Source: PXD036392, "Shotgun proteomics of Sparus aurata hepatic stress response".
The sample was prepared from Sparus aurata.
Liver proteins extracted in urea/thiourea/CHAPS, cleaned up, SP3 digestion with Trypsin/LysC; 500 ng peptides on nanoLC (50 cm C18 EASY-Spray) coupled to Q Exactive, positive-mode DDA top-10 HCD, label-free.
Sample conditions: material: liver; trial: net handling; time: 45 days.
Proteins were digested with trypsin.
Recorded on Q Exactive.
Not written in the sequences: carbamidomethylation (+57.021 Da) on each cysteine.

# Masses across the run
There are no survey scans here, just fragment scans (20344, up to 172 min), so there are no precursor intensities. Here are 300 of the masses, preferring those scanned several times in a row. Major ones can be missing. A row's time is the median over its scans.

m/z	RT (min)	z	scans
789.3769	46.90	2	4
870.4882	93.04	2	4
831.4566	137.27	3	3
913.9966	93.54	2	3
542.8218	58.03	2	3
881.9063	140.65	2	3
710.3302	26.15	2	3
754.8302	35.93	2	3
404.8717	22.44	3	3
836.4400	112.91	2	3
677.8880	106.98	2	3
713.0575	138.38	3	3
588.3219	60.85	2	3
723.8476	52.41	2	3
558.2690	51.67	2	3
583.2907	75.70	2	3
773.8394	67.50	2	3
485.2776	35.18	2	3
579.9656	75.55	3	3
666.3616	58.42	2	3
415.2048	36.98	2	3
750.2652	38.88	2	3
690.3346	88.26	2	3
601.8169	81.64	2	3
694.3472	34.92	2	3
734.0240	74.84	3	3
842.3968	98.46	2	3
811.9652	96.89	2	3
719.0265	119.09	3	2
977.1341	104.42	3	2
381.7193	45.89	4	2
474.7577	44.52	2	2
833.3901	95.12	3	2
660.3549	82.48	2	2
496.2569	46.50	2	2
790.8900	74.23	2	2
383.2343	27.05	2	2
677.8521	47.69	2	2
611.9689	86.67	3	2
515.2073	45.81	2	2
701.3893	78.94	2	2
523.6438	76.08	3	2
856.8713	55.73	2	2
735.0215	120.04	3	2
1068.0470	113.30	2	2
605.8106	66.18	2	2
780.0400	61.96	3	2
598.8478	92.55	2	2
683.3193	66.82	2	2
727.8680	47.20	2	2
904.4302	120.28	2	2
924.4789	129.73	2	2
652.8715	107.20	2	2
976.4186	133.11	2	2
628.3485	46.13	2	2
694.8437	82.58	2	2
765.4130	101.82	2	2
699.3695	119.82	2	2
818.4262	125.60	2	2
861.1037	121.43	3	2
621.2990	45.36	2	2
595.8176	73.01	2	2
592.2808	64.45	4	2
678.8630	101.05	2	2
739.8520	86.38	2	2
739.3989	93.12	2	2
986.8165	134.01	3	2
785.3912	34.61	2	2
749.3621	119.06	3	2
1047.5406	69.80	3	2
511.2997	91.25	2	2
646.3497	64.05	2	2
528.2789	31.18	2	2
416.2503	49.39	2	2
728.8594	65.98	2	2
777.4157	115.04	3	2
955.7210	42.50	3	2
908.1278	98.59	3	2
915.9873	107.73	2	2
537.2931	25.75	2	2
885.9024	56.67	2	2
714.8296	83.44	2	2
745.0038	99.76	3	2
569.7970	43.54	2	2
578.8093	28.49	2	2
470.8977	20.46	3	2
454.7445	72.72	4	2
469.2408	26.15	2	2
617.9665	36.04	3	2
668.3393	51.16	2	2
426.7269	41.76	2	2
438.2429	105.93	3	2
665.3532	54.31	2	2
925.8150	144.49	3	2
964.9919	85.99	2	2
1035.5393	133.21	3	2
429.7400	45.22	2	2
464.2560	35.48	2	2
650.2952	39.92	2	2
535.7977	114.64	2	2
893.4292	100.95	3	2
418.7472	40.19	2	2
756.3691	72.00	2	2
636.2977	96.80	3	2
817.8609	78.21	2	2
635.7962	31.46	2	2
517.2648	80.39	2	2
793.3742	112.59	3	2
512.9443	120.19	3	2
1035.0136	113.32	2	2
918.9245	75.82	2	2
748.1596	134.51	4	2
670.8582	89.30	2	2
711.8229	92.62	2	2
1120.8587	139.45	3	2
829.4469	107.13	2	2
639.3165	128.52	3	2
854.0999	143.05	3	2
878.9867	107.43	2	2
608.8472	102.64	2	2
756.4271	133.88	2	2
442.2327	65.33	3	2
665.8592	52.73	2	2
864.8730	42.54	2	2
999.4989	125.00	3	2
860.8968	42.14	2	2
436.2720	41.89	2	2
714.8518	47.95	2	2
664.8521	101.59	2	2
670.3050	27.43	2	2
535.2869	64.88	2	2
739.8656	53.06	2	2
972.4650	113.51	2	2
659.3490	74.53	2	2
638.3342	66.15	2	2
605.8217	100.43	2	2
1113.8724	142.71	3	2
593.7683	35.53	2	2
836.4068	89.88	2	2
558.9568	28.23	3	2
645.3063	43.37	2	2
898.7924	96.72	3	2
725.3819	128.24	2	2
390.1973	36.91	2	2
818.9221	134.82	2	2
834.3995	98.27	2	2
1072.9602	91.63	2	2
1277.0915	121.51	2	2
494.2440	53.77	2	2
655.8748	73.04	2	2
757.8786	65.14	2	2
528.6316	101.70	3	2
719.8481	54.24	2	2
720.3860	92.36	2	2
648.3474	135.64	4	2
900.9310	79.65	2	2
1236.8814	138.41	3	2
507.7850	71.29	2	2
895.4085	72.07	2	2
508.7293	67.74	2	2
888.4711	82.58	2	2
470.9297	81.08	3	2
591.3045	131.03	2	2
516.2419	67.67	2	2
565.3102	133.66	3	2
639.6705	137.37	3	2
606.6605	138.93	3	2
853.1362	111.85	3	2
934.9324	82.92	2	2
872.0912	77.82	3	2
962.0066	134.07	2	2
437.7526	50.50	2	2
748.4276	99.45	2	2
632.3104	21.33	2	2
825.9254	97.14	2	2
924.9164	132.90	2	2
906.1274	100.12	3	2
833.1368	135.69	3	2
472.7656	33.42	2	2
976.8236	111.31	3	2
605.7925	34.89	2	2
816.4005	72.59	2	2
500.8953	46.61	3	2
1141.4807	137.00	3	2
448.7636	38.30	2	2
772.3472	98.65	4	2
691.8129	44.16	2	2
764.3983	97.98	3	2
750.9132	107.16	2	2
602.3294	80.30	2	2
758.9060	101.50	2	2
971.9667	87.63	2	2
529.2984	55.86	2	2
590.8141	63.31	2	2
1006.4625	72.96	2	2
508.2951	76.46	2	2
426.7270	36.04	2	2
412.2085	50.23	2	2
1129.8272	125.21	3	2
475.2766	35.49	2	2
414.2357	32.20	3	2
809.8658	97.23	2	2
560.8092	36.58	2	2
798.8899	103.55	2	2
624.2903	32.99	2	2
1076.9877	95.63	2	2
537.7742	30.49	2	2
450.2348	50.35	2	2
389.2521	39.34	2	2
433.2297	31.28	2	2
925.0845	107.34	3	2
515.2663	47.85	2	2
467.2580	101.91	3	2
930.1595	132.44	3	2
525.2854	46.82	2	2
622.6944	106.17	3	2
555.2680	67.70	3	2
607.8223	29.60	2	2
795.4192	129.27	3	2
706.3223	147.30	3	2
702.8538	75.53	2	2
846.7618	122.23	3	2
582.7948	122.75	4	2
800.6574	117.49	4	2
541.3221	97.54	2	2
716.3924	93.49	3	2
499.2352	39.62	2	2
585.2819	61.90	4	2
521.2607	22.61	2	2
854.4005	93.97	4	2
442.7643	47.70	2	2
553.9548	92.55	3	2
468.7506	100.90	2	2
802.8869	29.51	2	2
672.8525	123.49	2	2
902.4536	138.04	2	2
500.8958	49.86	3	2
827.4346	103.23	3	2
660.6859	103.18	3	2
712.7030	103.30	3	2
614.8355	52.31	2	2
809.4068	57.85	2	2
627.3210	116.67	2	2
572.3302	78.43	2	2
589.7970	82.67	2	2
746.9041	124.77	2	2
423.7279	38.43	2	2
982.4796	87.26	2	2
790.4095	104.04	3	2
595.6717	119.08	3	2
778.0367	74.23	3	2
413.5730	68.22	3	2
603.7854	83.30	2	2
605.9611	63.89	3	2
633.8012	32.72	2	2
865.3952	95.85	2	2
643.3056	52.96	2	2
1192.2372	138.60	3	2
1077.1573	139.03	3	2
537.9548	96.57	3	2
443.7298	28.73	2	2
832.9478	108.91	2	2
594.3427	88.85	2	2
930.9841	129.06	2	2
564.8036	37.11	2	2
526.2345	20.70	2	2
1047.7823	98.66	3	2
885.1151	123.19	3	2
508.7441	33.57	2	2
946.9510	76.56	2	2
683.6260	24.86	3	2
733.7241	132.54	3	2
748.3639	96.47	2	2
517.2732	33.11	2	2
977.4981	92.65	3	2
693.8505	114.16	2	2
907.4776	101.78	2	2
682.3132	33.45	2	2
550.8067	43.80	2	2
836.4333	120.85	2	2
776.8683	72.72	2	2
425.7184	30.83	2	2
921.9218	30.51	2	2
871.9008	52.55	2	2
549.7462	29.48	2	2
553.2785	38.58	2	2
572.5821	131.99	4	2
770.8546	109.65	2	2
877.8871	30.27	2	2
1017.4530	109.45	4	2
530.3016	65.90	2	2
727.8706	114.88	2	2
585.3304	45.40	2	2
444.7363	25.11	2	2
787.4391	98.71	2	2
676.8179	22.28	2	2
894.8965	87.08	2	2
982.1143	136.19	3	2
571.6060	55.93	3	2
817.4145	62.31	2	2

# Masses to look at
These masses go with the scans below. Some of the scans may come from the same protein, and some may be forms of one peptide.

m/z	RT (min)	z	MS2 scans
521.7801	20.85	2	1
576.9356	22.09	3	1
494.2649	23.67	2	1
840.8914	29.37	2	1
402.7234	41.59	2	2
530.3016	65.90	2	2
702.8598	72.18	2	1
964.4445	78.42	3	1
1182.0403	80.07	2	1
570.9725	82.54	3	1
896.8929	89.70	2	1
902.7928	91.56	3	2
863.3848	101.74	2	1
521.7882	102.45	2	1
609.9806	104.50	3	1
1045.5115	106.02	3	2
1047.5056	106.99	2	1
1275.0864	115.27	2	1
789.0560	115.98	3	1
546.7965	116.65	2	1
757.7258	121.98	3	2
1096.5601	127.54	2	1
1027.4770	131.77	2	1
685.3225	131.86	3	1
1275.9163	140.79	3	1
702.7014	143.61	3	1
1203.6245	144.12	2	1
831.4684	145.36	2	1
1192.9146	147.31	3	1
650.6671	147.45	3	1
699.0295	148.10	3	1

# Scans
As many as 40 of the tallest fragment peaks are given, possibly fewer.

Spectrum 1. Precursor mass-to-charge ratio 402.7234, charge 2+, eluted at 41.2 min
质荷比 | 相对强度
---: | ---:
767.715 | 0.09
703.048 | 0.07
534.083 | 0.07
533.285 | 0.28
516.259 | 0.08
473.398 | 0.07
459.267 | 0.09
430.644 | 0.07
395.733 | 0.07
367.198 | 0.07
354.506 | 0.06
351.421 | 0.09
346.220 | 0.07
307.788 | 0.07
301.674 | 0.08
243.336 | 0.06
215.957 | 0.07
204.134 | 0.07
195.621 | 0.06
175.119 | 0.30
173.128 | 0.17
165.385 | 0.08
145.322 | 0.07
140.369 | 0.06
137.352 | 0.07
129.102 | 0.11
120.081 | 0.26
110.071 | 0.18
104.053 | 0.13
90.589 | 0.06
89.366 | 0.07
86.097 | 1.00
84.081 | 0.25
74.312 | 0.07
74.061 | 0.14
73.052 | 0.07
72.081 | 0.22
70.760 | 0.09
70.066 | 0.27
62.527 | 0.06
Suggested sequence: not identified

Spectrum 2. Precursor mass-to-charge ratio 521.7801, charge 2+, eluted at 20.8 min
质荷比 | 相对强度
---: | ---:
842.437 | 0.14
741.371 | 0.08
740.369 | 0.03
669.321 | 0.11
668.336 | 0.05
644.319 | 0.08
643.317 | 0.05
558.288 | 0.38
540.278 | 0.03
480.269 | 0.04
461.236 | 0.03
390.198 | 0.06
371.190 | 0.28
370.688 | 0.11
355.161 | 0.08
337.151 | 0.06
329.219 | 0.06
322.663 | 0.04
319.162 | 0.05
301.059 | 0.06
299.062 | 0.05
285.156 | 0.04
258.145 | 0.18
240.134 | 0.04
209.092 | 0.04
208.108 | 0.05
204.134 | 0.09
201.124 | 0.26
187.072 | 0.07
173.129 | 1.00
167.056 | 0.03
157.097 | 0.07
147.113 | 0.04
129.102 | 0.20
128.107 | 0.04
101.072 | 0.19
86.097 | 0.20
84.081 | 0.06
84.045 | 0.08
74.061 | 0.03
Suggested sequence: TVGVQPAADGK
Estimated confidence: 99%
Other candidates: none found
Interpreted peaks:
74.061 → a1
84.045 → imm. Q-NH3
84.081 → imm. K-NH3
101.072 → imm. Q
129.102 → y1-H2O
147.113 → y1
157.097 → VG internal
173.129 → a2
187.072 → AD internal
201.124 → b2
204.134 → y2
240.134 → b3-H2O
258.145 → b3
285.156 → GVQ internal
319.162 → y3
355.161 → PAAD internal
390.198 → y4
461.236 → y5
540.278 → y6-H2O
558.288 → y6
668.336 → y7-H2O
669.321 → y7-NH3
842.437 → y9

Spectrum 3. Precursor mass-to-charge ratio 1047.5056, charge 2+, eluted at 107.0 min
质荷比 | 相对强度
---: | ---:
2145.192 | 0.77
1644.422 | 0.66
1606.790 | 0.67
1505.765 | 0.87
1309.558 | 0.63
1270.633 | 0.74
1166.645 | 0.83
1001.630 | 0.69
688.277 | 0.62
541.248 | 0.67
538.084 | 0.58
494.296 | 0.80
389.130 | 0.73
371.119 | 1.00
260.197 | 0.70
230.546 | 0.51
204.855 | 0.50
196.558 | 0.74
Suggested sequence: DDSAVTSHDSSTNGLISFLK
Estimated confidence: 90%
Other candidates: none found
Interpreted peaks:
260.197 → y2
371.119 → b4-H2O
389.130 → b4
494.296 → y4
1166.645 → y11
1505.765 → y14
1606.790 → y15

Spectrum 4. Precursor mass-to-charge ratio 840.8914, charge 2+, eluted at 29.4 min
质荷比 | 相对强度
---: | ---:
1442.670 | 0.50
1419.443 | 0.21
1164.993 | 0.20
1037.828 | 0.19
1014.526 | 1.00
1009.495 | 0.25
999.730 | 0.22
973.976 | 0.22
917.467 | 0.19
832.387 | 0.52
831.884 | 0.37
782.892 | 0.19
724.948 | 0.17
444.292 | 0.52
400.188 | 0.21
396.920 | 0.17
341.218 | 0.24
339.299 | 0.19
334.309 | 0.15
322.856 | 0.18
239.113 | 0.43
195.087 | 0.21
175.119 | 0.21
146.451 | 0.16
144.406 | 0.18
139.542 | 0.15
Suggested sequence: HTGPNCPETAGDGLVR
Estimated confidence: 90%
Other candidates: none found
Interpreted peaks:
175.119 → y1
239.113 → b2
444.292 → y4
831.884 → p-H2O²⁺
832.387 → p-H2O²⁺ iso1
917.467 → y9
1014.526 → y10
1442.670 → y14

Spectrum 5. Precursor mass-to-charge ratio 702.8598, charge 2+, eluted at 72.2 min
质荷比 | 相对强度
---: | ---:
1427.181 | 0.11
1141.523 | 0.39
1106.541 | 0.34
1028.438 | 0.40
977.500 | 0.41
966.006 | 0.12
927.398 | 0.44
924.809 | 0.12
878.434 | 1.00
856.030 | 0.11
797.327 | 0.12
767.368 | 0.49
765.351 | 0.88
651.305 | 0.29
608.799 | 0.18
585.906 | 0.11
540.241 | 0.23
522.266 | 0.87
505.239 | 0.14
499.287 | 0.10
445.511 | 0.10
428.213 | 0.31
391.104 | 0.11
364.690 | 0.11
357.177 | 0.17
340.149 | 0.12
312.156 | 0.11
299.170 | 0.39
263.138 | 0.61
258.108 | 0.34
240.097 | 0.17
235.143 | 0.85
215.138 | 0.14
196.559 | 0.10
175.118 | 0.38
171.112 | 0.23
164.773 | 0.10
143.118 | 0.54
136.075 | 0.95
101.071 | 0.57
Suggested sequence: GIQEVLNEPSYR
Estimated confidence: 99%
Other candidates: none found
Interpreted peaks:
101.071 → imm. Q
136.075 → imm. Y
143.118 → a2
171.112 → b2
175.118 → y1
240.097 → QE-H2O internal
258.108 → QE internal
299.170 → b3
357.177 → QEV internal
428.213 → b4
505.239 → y4-NH3
522.266 → y4
608.799 → y10-H2O²⁺
651.305 → y5
765.351 → y6
878.434 → y7
977.500 → y8
1106.541 → y9

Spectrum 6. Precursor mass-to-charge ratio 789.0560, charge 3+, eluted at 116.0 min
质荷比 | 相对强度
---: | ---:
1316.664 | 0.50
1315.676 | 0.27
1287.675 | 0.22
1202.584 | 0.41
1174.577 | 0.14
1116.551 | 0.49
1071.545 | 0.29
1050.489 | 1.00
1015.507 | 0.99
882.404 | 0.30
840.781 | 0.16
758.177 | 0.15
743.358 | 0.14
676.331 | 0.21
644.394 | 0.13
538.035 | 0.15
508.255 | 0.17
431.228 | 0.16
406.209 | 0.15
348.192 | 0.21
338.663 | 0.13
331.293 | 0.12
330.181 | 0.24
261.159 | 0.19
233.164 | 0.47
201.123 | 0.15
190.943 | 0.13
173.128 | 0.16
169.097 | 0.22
Suggested sequence: AERGEVTLSQMIPAFEAECVK
Estimated confidence: 90%
Other candidates: none found
Interpreted peaks:
406.209 → y3
743.358 → b7
882.404 → y7
1050.489 → y9
1071.545 → b10
1202.584 → b11
1287.675 → a12
1315.676 → b12

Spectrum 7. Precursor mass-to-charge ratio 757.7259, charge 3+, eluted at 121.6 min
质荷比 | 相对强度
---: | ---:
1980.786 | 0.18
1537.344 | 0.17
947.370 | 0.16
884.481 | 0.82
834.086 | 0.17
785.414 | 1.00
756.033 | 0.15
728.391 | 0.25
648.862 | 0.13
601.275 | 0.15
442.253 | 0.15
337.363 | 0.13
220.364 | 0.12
Suggested sequence: AGCQAIVDTGTSLIVGPVEEVR
Estimated confidence: 60%
Other candidates: anything else (confidence 40%)
Interpreted peaks:
601.275 → b6
728.391 → y6
785.414 → y7
884.481 → y8

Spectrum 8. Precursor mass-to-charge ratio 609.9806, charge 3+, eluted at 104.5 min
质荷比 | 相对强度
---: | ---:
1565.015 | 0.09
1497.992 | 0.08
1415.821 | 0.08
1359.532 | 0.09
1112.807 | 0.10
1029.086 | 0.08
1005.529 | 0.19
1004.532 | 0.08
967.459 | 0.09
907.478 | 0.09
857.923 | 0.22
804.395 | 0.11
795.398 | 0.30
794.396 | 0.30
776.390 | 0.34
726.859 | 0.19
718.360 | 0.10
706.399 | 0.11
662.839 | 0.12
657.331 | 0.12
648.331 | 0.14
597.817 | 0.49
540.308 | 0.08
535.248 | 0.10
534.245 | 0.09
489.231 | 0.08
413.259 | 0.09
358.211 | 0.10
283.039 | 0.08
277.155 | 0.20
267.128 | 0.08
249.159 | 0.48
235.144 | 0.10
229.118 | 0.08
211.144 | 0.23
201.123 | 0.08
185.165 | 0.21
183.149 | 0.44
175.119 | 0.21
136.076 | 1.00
Suggested sequence: IYVEEPIYDEFVRR
Estimated confidence: 90%
Other candidates: none found
Interpreted peaks:
136.076 → imm. Y
175.119 → y1
183.149 → PI-CO internal
201.123 → VE-CO internal
211.144 → PI internal
229.118 → VE internal
249.159 → a2
277.155 → b2
358.211 → b3-H2O
413.259 → y3-NH3
489.231 → PIYD internal
597.817 → y9²⁺
706.399 → y5
726.859 → y11²⁺
776.390 → y12²⁺
804.395 → y6-NH3
857.923 → y13²⁺
967.459 → y7-NH3

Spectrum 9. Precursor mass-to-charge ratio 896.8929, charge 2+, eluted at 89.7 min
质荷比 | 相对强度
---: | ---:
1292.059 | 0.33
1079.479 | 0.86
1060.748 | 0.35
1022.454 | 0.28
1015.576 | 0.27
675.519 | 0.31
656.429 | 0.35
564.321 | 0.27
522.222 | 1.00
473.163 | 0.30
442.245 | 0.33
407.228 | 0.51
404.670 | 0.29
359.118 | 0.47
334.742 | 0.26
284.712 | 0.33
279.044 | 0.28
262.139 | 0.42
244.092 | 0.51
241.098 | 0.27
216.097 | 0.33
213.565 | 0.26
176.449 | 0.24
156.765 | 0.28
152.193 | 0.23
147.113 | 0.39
Suggested sequence: NEDNLQGWNTVMEDK
Estimated confidence: 99%
Other candidates: none found
Interpreted peaks:
147.113 → y1
216.097 → a2
244.092 → b2
262.139 → y2
359.118 → b3
473.163 → b4
522.222 → y4
1022.454 → y8
1079.479 → y9

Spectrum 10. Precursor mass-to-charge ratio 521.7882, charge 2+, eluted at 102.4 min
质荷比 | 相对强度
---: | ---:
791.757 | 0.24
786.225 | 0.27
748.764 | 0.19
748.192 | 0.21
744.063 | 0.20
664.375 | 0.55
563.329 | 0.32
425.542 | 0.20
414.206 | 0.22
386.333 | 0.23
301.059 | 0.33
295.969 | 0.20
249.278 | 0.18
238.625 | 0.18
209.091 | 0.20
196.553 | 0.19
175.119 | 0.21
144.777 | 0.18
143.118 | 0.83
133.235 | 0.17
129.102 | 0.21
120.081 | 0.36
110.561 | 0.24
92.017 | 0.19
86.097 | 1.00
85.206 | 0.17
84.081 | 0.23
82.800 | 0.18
Suggested sequence: [Gln->pyro-Glu]-QPGITFAVAR
Estimated confidence: 90%
Other candidates: none found
Interpreted peaks:
86.097 → imm. L/I
120.081 → imm. F
175.119 → y1
209.091 → b2
563.329 → y5
664.375 → y6

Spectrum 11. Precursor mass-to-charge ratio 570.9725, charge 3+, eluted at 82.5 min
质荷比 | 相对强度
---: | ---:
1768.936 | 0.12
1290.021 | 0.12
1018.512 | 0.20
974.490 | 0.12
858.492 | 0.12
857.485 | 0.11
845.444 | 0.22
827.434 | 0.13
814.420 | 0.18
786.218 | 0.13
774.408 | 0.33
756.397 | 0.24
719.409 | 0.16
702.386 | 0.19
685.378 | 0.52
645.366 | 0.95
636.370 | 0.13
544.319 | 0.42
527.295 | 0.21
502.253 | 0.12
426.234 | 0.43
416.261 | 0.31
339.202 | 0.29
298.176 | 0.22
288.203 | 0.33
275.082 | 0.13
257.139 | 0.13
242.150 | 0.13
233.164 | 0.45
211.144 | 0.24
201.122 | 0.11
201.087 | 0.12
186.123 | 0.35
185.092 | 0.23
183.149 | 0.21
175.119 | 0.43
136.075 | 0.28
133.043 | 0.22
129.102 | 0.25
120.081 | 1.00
Suggested sequence: SPLQPLTEAETQQLR
Estimated confidence: 99%
Other candidates: none found
Interpreted peaks:
175.119 → y1
183.149 → PL-CO internal
185.092 → b2
201.087 → EA internal
211.144 → PL internal
242.150 → LQ internal
288.203 → y2
298.176 → b3
339.202 → PLQ internal
416.261 → y3
426.234 → b4
527.295 → y4-NH3
544.319 → y4
636.370 → b6
645.366 → y5
719.409 → b7-H2O
756.397 → y6-H2O
774.408 → y6
827.434 → y7-H2O
845.444 → y7
974.490 → y8

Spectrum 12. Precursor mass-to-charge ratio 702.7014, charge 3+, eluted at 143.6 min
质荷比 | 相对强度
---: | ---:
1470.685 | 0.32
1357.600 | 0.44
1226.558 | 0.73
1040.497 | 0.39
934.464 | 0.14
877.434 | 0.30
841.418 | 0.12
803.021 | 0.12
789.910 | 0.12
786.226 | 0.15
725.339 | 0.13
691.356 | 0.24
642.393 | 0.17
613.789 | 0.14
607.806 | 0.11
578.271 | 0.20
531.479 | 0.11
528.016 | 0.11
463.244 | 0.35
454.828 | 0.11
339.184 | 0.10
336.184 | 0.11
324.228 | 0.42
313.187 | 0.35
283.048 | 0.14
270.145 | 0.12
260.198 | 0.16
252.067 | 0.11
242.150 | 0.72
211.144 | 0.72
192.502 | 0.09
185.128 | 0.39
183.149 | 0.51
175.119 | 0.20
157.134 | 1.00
Suggested sequence: AIGALPLLMGEYWIDCKR
Estimated confidence: 99%
Other candidates: none found
Interpreted peaks:
157.134 → a2
175.119 → y1
183.149 → LP-CO internal
185.128 → b2
211.144 → LP internal
242.150 → b3
313.187 → b4
324.228 → LPL internal
463.244 → y3
578.271 → y4
613.789 → y9²⁺
691.356 → y5
877.434 → y6
1040.497 → y7
1226.558 → y9
1357.600 → y10
1470.685 → y11

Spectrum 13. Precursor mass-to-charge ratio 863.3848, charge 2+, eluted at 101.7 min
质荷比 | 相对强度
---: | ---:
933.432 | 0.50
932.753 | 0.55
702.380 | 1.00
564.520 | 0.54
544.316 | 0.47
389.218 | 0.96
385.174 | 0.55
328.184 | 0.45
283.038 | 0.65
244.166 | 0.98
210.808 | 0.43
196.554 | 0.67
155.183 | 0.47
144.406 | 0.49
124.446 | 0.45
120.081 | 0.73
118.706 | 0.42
Suggested sequence: FLQMCNDDPDVFPK
Estimated confidence: 60%
Other candidates: anything else (confidence 40%)
Interpreted peaks:
120.081 → imm. F
244.166 → y2
389.218 → b3
702.380 → y6

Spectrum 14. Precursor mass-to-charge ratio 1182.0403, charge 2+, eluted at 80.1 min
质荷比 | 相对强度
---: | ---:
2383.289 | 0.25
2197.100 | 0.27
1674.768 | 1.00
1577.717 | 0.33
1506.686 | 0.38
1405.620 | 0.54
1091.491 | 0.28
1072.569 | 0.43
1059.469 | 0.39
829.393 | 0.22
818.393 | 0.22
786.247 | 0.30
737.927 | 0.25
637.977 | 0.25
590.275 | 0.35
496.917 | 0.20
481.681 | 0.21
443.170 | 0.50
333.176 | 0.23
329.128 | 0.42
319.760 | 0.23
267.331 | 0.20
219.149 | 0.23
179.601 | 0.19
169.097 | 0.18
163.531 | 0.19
Suggested sequence: VFPACNPATGEQICEVQEADK
Estimated confidence: 90%
Other candidates: none found
Interpreted peaks:
169.097 → PA internal
219.149 → a2
329.128 → PAC internal
333.176 → y3
443.170 → PACN internal
590.275 → y5
818.393 → y7
1091.491 → y9
1405.620 → y12
1506.686 → y13
1577.717 → y14
1674.768 → y15

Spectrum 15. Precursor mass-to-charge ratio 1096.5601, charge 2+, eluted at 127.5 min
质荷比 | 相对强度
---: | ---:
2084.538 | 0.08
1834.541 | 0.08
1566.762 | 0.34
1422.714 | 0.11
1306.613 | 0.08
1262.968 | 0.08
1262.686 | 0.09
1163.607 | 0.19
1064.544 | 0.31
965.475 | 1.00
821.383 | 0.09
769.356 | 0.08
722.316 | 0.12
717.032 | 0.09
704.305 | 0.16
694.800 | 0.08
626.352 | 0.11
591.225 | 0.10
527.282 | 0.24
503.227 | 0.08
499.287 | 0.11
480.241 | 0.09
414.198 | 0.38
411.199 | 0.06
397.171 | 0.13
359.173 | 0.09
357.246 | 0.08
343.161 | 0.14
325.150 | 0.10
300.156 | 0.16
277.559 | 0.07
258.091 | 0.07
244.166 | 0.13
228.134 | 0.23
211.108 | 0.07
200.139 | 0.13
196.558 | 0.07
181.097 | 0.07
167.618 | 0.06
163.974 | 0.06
Suggested sequence: NLDALVGSCVVVPCSYTLPK
Estimated confidence: 99%
Other candidates: none found
Interpreted peaks:
200.139 → a2
211.108 → b2-NH3
228.134 → b2
244.166 → y2
258.091 → PC internal
300.156 → LDA internal
325.150 → b3-H2O
343.161 → b3
357.246 → y3
359.173 → CVV internal
397.171 → b4-NH3
414.198 → b4
499.287 → a5
527.282 → b5
626.352 → b6
722.316 → PCSYTL internal
965.475 → y8
1064.544 → y9
1163.607 → y10
1262.686 → y11
1422.714 → y12
1566.762 → y14

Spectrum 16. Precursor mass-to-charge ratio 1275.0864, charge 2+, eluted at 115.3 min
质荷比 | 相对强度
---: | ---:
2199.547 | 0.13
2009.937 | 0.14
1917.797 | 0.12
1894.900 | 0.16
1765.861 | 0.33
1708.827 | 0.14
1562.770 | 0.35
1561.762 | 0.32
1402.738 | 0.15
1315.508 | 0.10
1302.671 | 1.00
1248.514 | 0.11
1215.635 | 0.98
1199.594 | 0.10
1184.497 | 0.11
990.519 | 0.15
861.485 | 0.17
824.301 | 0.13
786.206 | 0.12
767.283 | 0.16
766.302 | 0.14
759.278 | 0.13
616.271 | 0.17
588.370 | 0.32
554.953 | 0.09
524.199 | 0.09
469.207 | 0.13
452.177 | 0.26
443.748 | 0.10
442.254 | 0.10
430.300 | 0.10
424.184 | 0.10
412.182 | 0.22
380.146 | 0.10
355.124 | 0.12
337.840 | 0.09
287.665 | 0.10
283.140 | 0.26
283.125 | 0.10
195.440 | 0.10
Suggested sequence: EENPANEGFCVSPQECLGTGLLK
Estimated confidence: 90%
Other candidates: none found
Interpreted peaks:
283.140 → NPA internal
355.124 → b3-H2O
412.182 → ENPA internal
430.300 → y4
452.177 → b4-H2O
524.199 → b5-NH3
588.370 → y6
616.271 → PANEGF internal
766.302 → b7-H2O
767.283 → b7-NH3
824.301 → b8-NH3
861.485 → y8
990.519 → y9
1215.635 → y11
1302.671 → y12
1561.762 → y14
1562.770 → y14 iso1
1708.827 → y15
1765.861 → y16
1894.900 → y17

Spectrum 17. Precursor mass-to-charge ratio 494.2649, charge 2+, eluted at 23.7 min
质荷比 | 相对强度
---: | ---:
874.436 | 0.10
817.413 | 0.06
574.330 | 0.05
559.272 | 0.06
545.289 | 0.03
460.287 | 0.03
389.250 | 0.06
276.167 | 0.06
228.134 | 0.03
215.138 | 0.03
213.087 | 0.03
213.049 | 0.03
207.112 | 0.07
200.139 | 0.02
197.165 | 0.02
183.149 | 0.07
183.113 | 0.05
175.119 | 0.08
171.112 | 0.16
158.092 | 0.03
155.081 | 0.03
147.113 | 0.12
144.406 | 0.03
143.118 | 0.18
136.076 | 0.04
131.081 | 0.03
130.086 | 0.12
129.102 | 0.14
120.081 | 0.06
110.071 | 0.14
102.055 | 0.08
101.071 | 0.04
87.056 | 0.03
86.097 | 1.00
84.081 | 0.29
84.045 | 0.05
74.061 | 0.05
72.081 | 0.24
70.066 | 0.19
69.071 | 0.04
Suggested sequence: IGGGENAITR
Estimated confidence: 99%
Other candidates: none found
Interpreted peaks:
74.061 → imm. T
84.045 → imm. E-H2O
86.097 → imm. L/I
87.056 → imm. N
102.055 → imm. E
143.118 → a2
158.092 → y1-NH3
171.112 → b2
175.119 → y1
200.139 → a3
215.138 → IT internal
228.134 → b3
276.167 → y2
389.250 → y3
460.287 → y4
574.330 → y5
817.413 → y8
874.436 → y9

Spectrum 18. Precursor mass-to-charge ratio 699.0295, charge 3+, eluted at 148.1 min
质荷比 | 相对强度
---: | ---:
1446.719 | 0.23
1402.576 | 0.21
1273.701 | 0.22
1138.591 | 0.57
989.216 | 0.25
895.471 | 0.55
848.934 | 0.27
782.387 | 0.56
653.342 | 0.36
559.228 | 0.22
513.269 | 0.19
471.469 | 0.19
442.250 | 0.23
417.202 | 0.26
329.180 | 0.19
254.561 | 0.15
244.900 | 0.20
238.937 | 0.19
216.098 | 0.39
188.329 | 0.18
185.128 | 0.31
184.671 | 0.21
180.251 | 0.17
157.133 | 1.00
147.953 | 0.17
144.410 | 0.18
Suggested sequence: ALSQLDDTLDKLESMFLR
Estimated confidence: 90%
Other candidates: none found
Interpreted peaks:
157.133 → a2
185.128 → b2
216.098 → SQ internal
329.180 → LSQ internal
653.342 → y5
782.387 → y6
895.471 → y7
1138.591 → y9

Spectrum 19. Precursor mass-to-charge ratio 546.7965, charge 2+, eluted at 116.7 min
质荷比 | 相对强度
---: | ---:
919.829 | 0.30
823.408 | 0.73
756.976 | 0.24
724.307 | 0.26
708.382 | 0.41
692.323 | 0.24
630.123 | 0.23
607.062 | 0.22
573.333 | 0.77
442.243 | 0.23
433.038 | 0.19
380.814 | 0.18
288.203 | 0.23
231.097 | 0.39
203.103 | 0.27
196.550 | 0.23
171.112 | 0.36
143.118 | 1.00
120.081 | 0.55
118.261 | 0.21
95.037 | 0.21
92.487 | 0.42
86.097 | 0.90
Suggested sequence: GLVDCFLIR
Estimated confidence: 99%
Other candidates: none found
Interpreted peaks:
86.097 → imm. L/I
120.081 → imm. F
143.118 → a2
171.112 → b2
288.203 → y2
708.382 → y5
823.408 → y6

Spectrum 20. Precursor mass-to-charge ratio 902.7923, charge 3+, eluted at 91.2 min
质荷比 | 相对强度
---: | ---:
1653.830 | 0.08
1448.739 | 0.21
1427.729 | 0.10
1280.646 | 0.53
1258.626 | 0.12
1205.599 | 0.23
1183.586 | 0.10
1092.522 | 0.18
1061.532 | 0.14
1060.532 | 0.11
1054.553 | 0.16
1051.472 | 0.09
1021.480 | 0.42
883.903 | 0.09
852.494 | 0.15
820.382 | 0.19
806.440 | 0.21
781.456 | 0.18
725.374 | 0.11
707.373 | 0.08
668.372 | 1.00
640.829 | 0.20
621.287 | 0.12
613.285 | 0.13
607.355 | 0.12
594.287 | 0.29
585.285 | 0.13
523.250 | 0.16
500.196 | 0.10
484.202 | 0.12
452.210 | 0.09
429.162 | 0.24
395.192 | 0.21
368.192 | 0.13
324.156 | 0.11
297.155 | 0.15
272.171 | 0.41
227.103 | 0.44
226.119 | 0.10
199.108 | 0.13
Suggested sequence: IVPEPQAAPEPEPAPESDALPVAEPR
Estimated confidence: 90%
Other candidates: none found
Interpreted peaks:
199.108 → PE-CO internal
226.119 → PQ internal
227.103 → PE internal
272.171 → y2
297.155 → PQA internal
324.156 → PEP internal
368.192 → PQAA internal
395.192 → APEP internal
429.162 → PESD internal
452.210 → PEPQ internal
500.196 → PESDA internal
523.250 → PEPQA internal
594.287 → PEPQAA internal
613.285 → PESDAL internal
621.287 → PEPEPA internal
640.829 → y12²⁺
668.372 → y6
781.456 → y7
806.440 → b8
852.494 → y8
1054.553 → y10
1183.586 → y11
1258.626 → b12
1280.646 → y12
1448.739 → y14

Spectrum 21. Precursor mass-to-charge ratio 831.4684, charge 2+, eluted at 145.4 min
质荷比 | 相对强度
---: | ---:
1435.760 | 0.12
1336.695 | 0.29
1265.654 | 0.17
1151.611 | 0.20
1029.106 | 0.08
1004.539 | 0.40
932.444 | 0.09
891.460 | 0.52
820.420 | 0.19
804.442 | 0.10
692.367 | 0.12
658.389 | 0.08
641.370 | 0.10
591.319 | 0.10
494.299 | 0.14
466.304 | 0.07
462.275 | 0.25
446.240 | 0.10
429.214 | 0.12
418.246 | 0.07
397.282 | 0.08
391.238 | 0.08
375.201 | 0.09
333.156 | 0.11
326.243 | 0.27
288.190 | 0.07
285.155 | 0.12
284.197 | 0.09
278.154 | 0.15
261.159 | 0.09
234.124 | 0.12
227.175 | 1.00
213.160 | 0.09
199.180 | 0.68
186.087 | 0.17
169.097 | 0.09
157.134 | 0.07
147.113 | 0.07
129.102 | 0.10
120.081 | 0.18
Suggested sequence: ILVANFLAQTEALMK
Estimated confidence: 99%
Other candidates: none found
Interpreted peaks:
120.081 → imm. F
129.102 → y1-H2O
147.113 → y1
186.087 → AN internal
199.180 → a2
213.160 → LV internal
227.175 → b2
261.159 → FL internal
278.154 → y2
284.197 → LVA internal
285.155 → VAN internal
326.243 → b3
333.156 → ANF internal
375.201 → NFL internal
391.238 → y3
397.282 → b4
446.240 → ANFL internal
462.275 → y4
494.299 → b5-NH3
591.319 → y5
641.370 → b6-NH3
658.389 → b6
692.367 → y6
820.420 → y7
891.460 → y8
1004.539 → y9
1151.611 → y10
1265.654 → y11
1336.695 → y12
1435.760 → y13

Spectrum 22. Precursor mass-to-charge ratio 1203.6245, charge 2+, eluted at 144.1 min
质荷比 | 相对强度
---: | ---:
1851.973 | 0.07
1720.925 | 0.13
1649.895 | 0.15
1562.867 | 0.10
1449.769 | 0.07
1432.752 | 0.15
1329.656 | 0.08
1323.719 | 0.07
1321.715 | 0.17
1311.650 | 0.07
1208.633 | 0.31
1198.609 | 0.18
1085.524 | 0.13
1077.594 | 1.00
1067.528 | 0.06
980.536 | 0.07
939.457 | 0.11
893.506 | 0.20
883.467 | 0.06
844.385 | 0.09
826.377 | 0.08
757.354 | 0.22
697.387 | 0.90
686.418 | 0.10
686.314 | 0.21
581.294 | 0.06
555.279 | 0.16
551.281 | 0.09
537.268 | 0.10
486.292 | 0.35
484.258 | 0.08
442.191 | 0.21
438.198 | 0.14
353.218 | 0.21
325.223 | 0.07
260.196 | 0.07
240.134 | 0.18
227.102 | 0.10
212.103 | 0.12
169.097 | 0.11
Suggested sequence: SDPAALMASLQLMPSPVPNPEIK
Estimated confidence: 99%
Other candidates: none found
Interpreted peaks:
169.097 → PA internal
212.103 → PN internal
227.102 → PE internal
240.134 → PAA internal
260.196 → y2
353.218 → PAAL internal
438.198 → PNPE internal
442.191 → b5
484.258 → PAALM internal
486.292 → y4
537.268 → b6-H2O
551.281 → PNPEI internal
555.279 → b6
686.314 → b7
697.387 → y6
757.354 → b8
826.377 → b9-H2O
844.385 → b9
893.506 → y8
939.457 → b10-H2O
980.536 → y9
1067.528 → b11-H2O
1077.594 → y10
1085.524 → b11
1198.609 → b12
1208.633 → y11
1311.650 → b13-H2O
1321.715 → y12
1329.656 → b13
1432.752 → y13-NH3
1449.769 → y13
1562.867 → y14
1649.895 → y15
1720.925 → y16
1851.973 → y17

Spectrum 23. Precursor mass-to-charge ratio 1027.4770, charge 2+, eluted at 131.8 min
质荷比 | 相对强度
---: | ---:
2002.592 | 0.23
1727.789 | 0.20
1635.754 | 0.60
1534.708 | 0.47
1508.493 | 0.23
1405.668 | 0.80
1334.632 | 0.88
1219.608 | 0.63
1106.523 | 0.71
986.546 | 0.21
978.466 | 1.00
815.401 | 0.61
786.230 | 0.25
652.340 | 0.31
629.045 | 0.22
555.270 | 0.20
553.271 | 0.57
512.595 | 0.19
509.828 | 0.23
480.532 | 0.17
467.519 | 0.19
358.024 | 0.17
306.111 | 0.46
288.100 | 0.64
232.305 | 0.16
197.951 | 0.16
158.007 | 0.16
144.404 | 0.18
Suggested sequence: SSMLTEADLQYYVSQYR
Estimated confidence: 99%
Other candidates: none found
Interpreted peaks:
288.100 → b3-H2O
306.111 → b3
553.271 → y4
652.340 → y5
815.401 → y6
978.466 → y7
1106.523 → y8
1219.608 → y9
1334.632 → y10
1405.668 → y11
1534.708 → y12
1635.754 → y13

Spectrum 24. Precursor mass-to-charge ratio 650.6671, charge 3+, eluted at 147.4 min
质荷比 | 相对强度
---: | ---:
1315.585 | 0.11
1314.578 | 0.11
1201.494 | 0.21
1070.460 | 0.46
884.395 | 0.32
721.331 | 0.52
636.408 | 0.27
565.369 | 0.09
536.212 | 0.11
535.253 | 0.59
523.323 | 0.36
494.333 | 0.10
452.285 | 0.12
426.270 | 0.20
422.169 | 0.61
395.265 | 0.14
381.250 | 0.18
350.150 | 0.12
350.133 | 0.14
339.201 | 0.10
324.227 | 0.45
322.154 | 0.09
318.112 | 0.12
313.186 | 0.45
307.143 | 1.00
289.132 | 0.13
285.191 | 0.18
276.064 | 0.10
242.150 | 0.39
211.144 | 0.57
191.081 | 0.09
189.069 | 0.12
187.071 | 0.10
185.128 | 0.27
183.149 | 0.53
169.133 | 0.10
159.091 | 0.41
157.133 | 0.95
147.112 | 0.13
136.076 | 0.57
Relative to scan 12, the neutral mass is about 156.10 Da lighter. Recurring here: scan 12's b2, b3 and b4. Moved by the same mass: that scan's y3 to 307.143 (y2 here), y4 to 422.169 (y3 here), y5 to 535.253 (y4 here), y6 to 721.331 (y5 here), y7 to 884.395 (y6 here).
Suggested sequence: AIGALPLLMGEYWIDCK
Estimated confidence: 99%
Other candidates: none found
Interpreted peaks:
136.076 → imm. Y
147.112 → y1
157.133 → a2
159.091 → imm. W
183.149 → LP-CO internal
185.128 → b2
187.071 → GE internal
189.069 → MG internal
211.144 → LP internal
242.150 → b3
276.064 → DC internal
285.191 → a4
289.132 → y2-H2O
307.143 → y2
313.186 → b4
318.112 → MGE internal
322.154 → YW-CO internal
324.227 → LPL internal
339.201 → GALP internal
350.133 → GEY internal
350.150 → YW internal
395.265 → ALPL internal
422.169 → y3
426.270 → b5
523.323 → b6
535.253 → y4
536.212 → GEYW internal
636.408 → b7
721.331 → y5
884.395 → y6
1070.460 → y8
1201.494 → y9
1314.578 → y10
1315.585 → y10 iso1

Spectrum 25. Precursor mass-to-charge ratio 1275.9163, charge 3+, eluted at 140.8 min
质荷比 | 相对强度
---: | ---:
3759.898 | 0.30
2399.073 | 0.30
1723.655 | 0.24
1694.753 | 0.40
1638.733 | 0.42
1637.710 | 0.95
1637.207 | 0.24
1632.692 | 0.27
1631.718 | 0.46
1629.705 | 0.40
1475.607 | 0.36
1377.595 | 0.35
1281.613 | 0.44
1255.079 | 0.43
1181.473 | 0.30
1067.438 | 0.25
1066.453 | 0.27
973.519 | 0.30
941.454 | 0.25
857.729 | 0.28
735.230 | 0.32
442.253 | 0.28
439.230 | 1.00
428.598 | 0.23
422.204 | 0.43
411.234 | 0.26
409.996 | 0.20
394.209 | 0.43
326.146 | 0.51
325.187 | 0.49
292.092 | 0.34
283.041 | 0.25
Suggested sequence: NPNIIFADADMDLAVEQAHQGVFFNAGQCCTAGSR picked at isotope +1
Estimated confidence: 60%
Other candidates: anything else (confidence 40%)
Interpreted peaks:
325.187 → PNI internal
326.146 → b3
411.234 → a4
422.204 → b4-NH3
439.230 → b4
1067.438 → y10
1181.473 → y11
1377.595 → y25²⁺
1475.607 → y13
1631.718 → y15
1637.207 → y30²⁺
1637.710 → y30²⁺ iso1

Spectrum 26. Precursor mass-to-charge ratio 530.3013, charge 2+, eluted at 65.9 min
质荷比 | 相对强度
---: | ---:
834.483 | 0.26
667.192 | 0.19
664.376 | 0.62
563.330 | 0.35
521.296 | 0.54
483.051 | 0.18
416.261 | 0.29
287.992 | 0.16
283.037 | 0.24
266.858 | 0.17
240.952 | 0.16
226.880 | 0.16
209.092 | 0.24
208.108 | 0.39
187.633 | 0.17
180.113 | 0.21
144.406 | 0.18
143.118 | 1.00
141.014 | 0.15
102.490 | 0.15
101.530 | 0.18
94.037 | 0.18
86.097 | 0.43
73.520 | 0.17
Suggested sequence: QPGITFAVAR
Estimated confidence: 90%
Other candidates: none found
Interpreted peaks:
86.097 → imm. L/I
208.108 → b2-H2O
209.092 → b2-NH3
416.261 → y4
521.296 → p-H2O²⁺
563.330 → y5
664.376 → y6
834.483 → y8

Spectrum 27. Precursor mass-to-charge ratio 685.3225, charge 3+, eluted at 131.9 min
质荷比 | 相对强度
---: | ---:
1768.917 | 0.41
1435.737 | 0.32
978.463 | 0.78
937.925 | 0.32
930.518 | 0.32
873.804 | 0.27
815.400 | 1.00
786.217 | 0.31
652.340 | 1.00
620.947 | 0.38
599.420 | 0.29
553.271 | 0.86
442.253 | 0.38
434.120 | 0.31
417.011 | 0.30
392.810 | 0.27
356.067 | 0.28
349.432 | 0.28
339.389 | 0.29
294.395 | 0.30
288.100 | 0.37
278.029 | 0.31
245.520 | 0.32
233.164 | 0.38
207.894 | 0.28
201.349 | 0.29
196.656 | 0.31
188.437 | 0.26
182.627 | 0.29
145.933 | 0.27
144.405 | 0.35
Same neutral mass as scan 23, at another charge and at about the same time. Shared peaks include that scan's y4, y5, y6 and y7.
Suggested sequence: SSMLTEADLQYYVSQYR
Estimated confidence: 90%
Other candidates: none found
Interpreted peaks:
288.100 → b3-H2O
553.271 → y4
652.340 → y5
815.400 → y6
978.463 → y7

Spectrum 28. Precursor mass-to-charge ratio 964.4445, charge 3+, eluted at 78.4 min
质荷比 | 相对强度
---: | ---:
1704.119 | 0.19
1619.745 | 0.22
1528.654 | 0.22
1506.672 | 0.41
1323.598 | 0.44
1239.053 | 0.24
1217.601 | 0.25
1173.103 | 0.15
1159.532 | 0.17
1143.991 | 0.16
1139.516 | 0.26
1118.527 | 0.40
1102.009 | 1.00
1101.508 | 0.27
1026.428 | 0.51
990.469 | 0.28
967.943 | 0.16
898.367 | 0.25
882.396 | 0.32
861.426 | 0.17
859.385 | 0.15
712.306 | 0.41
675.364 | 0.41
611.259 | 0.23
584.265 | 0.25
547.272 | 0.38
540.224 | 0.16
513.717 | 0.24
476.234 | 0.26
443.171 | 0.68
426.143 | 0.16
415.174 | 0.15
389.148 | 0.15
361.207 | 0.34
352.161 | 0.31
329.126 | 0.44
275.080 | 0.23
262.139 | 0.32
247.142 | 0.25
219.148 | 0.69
Relative to scan 14, this peptide measures about 528.25 Da heavier. Moved by the same mass: that scan's y3 to 861.426 (y8 here), y5 to 1118.527 (y10 here), y9 to 1619.745 (y14 here).
Suggested sequence: VFPACNPATGEQICEVQEADKADVDK
Estimated confidence: 99%
Other candidates: none found
Interpreted peaks:
219.148 → a2
247.142 → b2
262.139 → y2
275.080 → CN internal
329.126 → PAC internal
361.207 → y3
389.148 → CEV internal
443.171 → PACN internal
476.234 → y4
540.224 → PACNP internal
547.272 → y5
584.265 → PATGEQ internal
611.259 → PACNPA internal
675.364 → y6
861.426 → y8
882.396 → y24³⁺
990.469 → y9
1101.508 → y10-NH3
1102.009 → y20²⁺
1118.527 → y10
1217.601 → y11
1239.053 → y22²⁺
1506.672 → y13
1528.654 → b14-NH3
1619.745 → y14

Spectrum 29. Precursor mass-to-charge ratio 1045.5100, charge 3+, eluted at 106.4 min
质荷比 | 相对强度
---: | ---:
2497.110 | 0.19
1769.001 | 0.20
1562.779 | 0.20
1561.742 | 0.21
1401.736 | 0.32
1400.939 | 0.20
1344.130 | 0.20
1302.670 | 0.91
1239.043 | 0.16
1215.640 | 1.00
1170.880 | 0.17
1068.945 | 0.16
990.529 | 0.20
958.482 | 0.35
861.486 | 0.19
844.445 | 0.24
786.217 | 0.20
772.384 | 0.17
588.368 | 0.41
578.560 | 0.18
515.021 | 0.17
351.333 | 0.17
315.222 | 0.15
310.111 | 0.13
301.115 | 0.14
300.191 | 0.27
Against scan 16, this peptide measures about 585.35 Da heavier. The peaks in common include scan 16's y6, y8, y9, y11 and y12.
Suggested sequence: SVLASKEENPANEGFCVSPQECLGTGLLK
Estimated confidence: 90%
Other candidates: none found
Interpreted peaks:
300.191 → b3
301.115 → NEG internal
588.368 → y6
772.384 → y14-H2O²⁺
844.445 → b8
861.486 → y8
958.482 → b9
990.529 → y9
1215.640 → y11
1302.670 → y12
1401.736 → y13

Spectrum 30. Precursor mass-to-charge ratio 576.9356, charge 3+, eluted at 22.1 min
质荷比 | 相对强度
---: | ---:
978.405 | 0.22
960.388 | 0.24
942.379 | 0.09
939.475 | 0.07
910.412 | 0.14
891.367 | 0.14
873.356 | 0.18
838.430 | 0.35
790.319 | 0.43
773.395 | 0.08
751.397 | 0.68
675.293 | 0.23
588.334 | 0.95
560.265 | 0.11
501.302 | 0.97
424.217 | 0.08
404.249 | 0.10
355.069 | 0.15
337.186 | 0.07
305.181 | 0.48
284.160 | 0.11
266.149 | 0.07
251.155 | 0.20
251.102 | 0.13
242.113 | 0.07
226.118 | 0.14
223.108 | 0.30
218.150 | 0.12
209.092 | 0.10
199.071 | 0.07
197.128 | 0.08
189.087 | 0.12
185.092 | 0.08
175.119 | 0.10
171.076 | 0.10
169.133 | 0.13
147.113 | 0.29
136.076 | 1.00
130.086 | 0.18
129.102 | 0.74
Suggested sequence: KTSNEDDTSYSPVSAK
Estimated confidence: 99%
Other candidates: none found
Interpreted peaks:
129.102 → y1-H2O
130.086 → y1-NH3
136.076 → imm. Y
147.113 → y1
169.133 → PV-CO internal
171.076 → TS-H2O internal
185.092 → SP internal
189.087 → TS internal
197.128 → PV internal
218.150 → y2
223.108 → SY-CO internal
251.102 → SY internal
251.155 → y5²⁺
266.149 → SPV-H2O internal
284.160 → SPV internal
305.181 → y3
404.249 → y4
501.302 → y5
560.265 → b5
588.334 → y6
675.293 → b6
751.397 → y7
790.319 → b7
838.430 → y8
873.356 → b8-H2O
891.367 → b8
939.475 → y9
960.388 → b9-H2O
978.405 → b9

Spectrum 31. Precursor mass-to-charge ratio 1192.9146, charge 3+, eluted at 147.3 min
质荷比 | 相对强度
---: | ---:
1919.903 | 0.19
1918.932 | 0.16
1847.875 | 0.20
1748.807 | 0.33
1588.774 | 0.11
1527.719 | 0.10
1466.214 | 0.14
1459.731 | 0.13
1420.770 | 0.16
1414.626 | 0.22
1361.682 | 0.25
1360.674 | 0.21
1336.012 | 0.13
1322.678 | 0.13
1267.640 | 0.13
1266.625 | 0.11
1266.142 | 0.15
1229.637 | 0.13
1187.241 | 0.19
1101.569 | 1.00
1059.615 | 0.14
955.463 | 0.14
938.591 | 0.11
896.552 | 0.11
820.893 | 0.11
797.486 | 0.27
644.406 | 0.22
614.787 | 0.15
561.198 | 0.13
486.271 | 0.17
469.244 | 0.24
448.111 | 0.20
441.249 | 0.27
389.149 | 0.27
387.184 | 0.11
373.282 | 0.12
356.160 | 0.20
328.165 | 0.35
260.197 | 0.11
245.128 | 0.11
Suggested sequence: QPFLCGDDITVADLLAVCEVMQPMGGDRDILK
Estimated confidence: 90%
Other candidates: none found
Interpreted peaks:
245.128 → PF internal
260.197 → y2
356.160 → b3-NH3
373.282 → y3
387.184 → TVAD internal
389.149 → VCE internal
448.111 → CGDD internal
469.244 → b4-NH3
486.271 → b4
644.406 → y5
1101.569 → y10
1187.241 → p-NH3³⁺
1229.637 → y11
1266.142 → y23²⁺
1322.678 → y24²⁺
1360.674 → y12
1361.682 → y12 iso1
1414.626 → b13-H2O
1459.731 → y13
1466.214 → y27²⁺
1527.719 → b14-H2O
1588.774 → y14
1748.807 → y15
1847.875 → y16
1918.932 → y17

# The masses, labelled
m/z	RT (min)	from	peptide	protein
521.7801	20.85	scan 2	TVGVQPAADGK	RPL28
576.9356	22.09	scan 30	KTSNEDDTSYSPVSAK	a variant or close relative of Lysosome membrane protein 2-like (A0A671V3F1)
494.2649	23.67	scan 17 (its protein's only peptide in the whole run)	IGGGENAITR	si:ch211-198n5.11 (rests on one peptide)
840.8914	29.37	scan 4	HTGPNCPETAGDGLVR	hnrnph1
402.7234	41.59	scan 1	unassigned	-
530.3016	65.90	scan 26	QPGITFAVAR	napsa
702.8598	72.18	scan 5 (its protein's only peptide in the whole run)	GIQEVLNEPSYR	UDP-glucuronosyltransferase (A0A671VL54) (rests on one peptide)
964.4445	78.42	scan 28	VFPACNPATGEQICEVQEADKADVDK	ALDH1A2
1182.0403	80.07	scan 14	VFPACNPATGEQICEVQEADK	ALDH1A2
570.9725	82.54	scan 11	SPLQPLTEAETQQLR	HOGA1
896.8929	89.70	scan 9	NEDNLQGWNTVMEDK	CMPK1
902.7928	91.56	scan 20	IVPEPQAAPEPEPAPESDALPVAEPR	rtn4a
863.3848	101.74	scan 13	FLQMCNDDPDVFPK (uncertain)	ogdh, if the peptide is right
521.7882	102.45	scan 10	[Gln->pyro-Glu]-QPGITFAVAR	napsa
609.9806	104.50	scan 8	IYVEEPIYDEFVRR	ALDH1A2
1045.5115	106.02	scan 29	SVLASKEENPANEGFCVSPQECLGTGLLK	Lysosome membrane protein 2-like (A0A671V3F1)
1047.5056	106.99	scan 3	DDSAVTSHDSSTNGLISFLK	GPI
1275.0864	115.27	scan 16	EENPANEGFCVSPQECLGTGLLK	Lysosome membrane protein 2-like (A0A671V3F1)
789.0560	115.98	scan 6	AERGEVTLSQMIPAFEAECVK	Epoxide hydrolase 2, cytoplasmic (A0A671Z0Y3)
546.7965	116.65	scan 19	GLVDCFLIR	Cytochrome P450 2K1-like (A0A671YLX0)
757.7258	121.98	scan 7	AGCQAIVDTGTSLIVGPVEEVR (uncertain)	napsa, if the peptide is right
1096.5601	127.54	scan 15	NLDALVGSCVVVPCSYTLPK	Ig-like domain-containing protein (A0A671XIU5)
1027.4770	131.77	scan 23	SSMLTEADLQYYVSQYR	Epoxide hydrolase 2, cytoplasmic (A0A671Z0Y3)
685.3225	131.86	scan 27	SSMLTEADLQYYVSQYR	Epoxide hydrolase 2, cytoplasmic (A0A671Z0Y3)
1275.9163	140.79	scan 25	NPNIIFADADMDLAVEQAHQGVFFNAGQCCTAGSR picked at isotope +1 (uncertain)	ALDH1A2, if the peptide is right
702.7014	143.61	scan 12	AIGALPLLMGEYWIDCKR	napsa
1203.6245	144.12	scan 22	SDPAALMASLQLMPSPVPNPEIK	ALDH1A2
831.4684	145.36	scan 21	ILVANFLAQTEALMK	GPI
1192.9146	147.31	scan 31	QPFLCGDDITVADLLAVCEVMQPMGGDRDILK	gstt2
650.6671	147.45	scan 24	AIGALPLLMGEYWIDCK	napsa
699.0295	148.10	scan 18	ALSQLDDTLDKLESMFLR	gstt2

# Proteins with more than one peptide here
- Scans 3 and 21: 2 peptides of Glucose-6-phosphate isomerase (GPI, A0A671TGH4). These scans cover residues 427-441 and 534-553 of its 557 residues.
- Scans 6, 23 and 27: 2 peptides of Epoxide hydrolase 2, cytoplasmic (LOC115577027, A0A671Z0Y3). These scans cover residues 52-72 and 442-458 of its 561 residues.
- Scans 8, 14, 22 and 28: 4 peptides of Aldehyde dehydrogenase 1 family, member A2 (ALDH1A2, A0A671YRC6). These scans cover residues 14-36, 54-79 and 326-339 of its 534 residues. Scan 25 may belong here too.
- Scans 10, 12, 24 and 26: 3 peptides of Cathepsin D-like (napsa, A0A671WI31). These scans cover residues 172-181 and 301-318 of its 397 residues. Scan 7 may belong here too.
- Scans 16, 29 and 30: 3 peptides of Lysosome membrane protein 2-like (LOC115592573, A0A671V3F1) or of its close relatives.
- Scans 18 and 31: 2 peptides of glutathione transferase (gstt2, A0A671U3S8). These scans cover residues 183-200 and 202-233 of its 271 residues.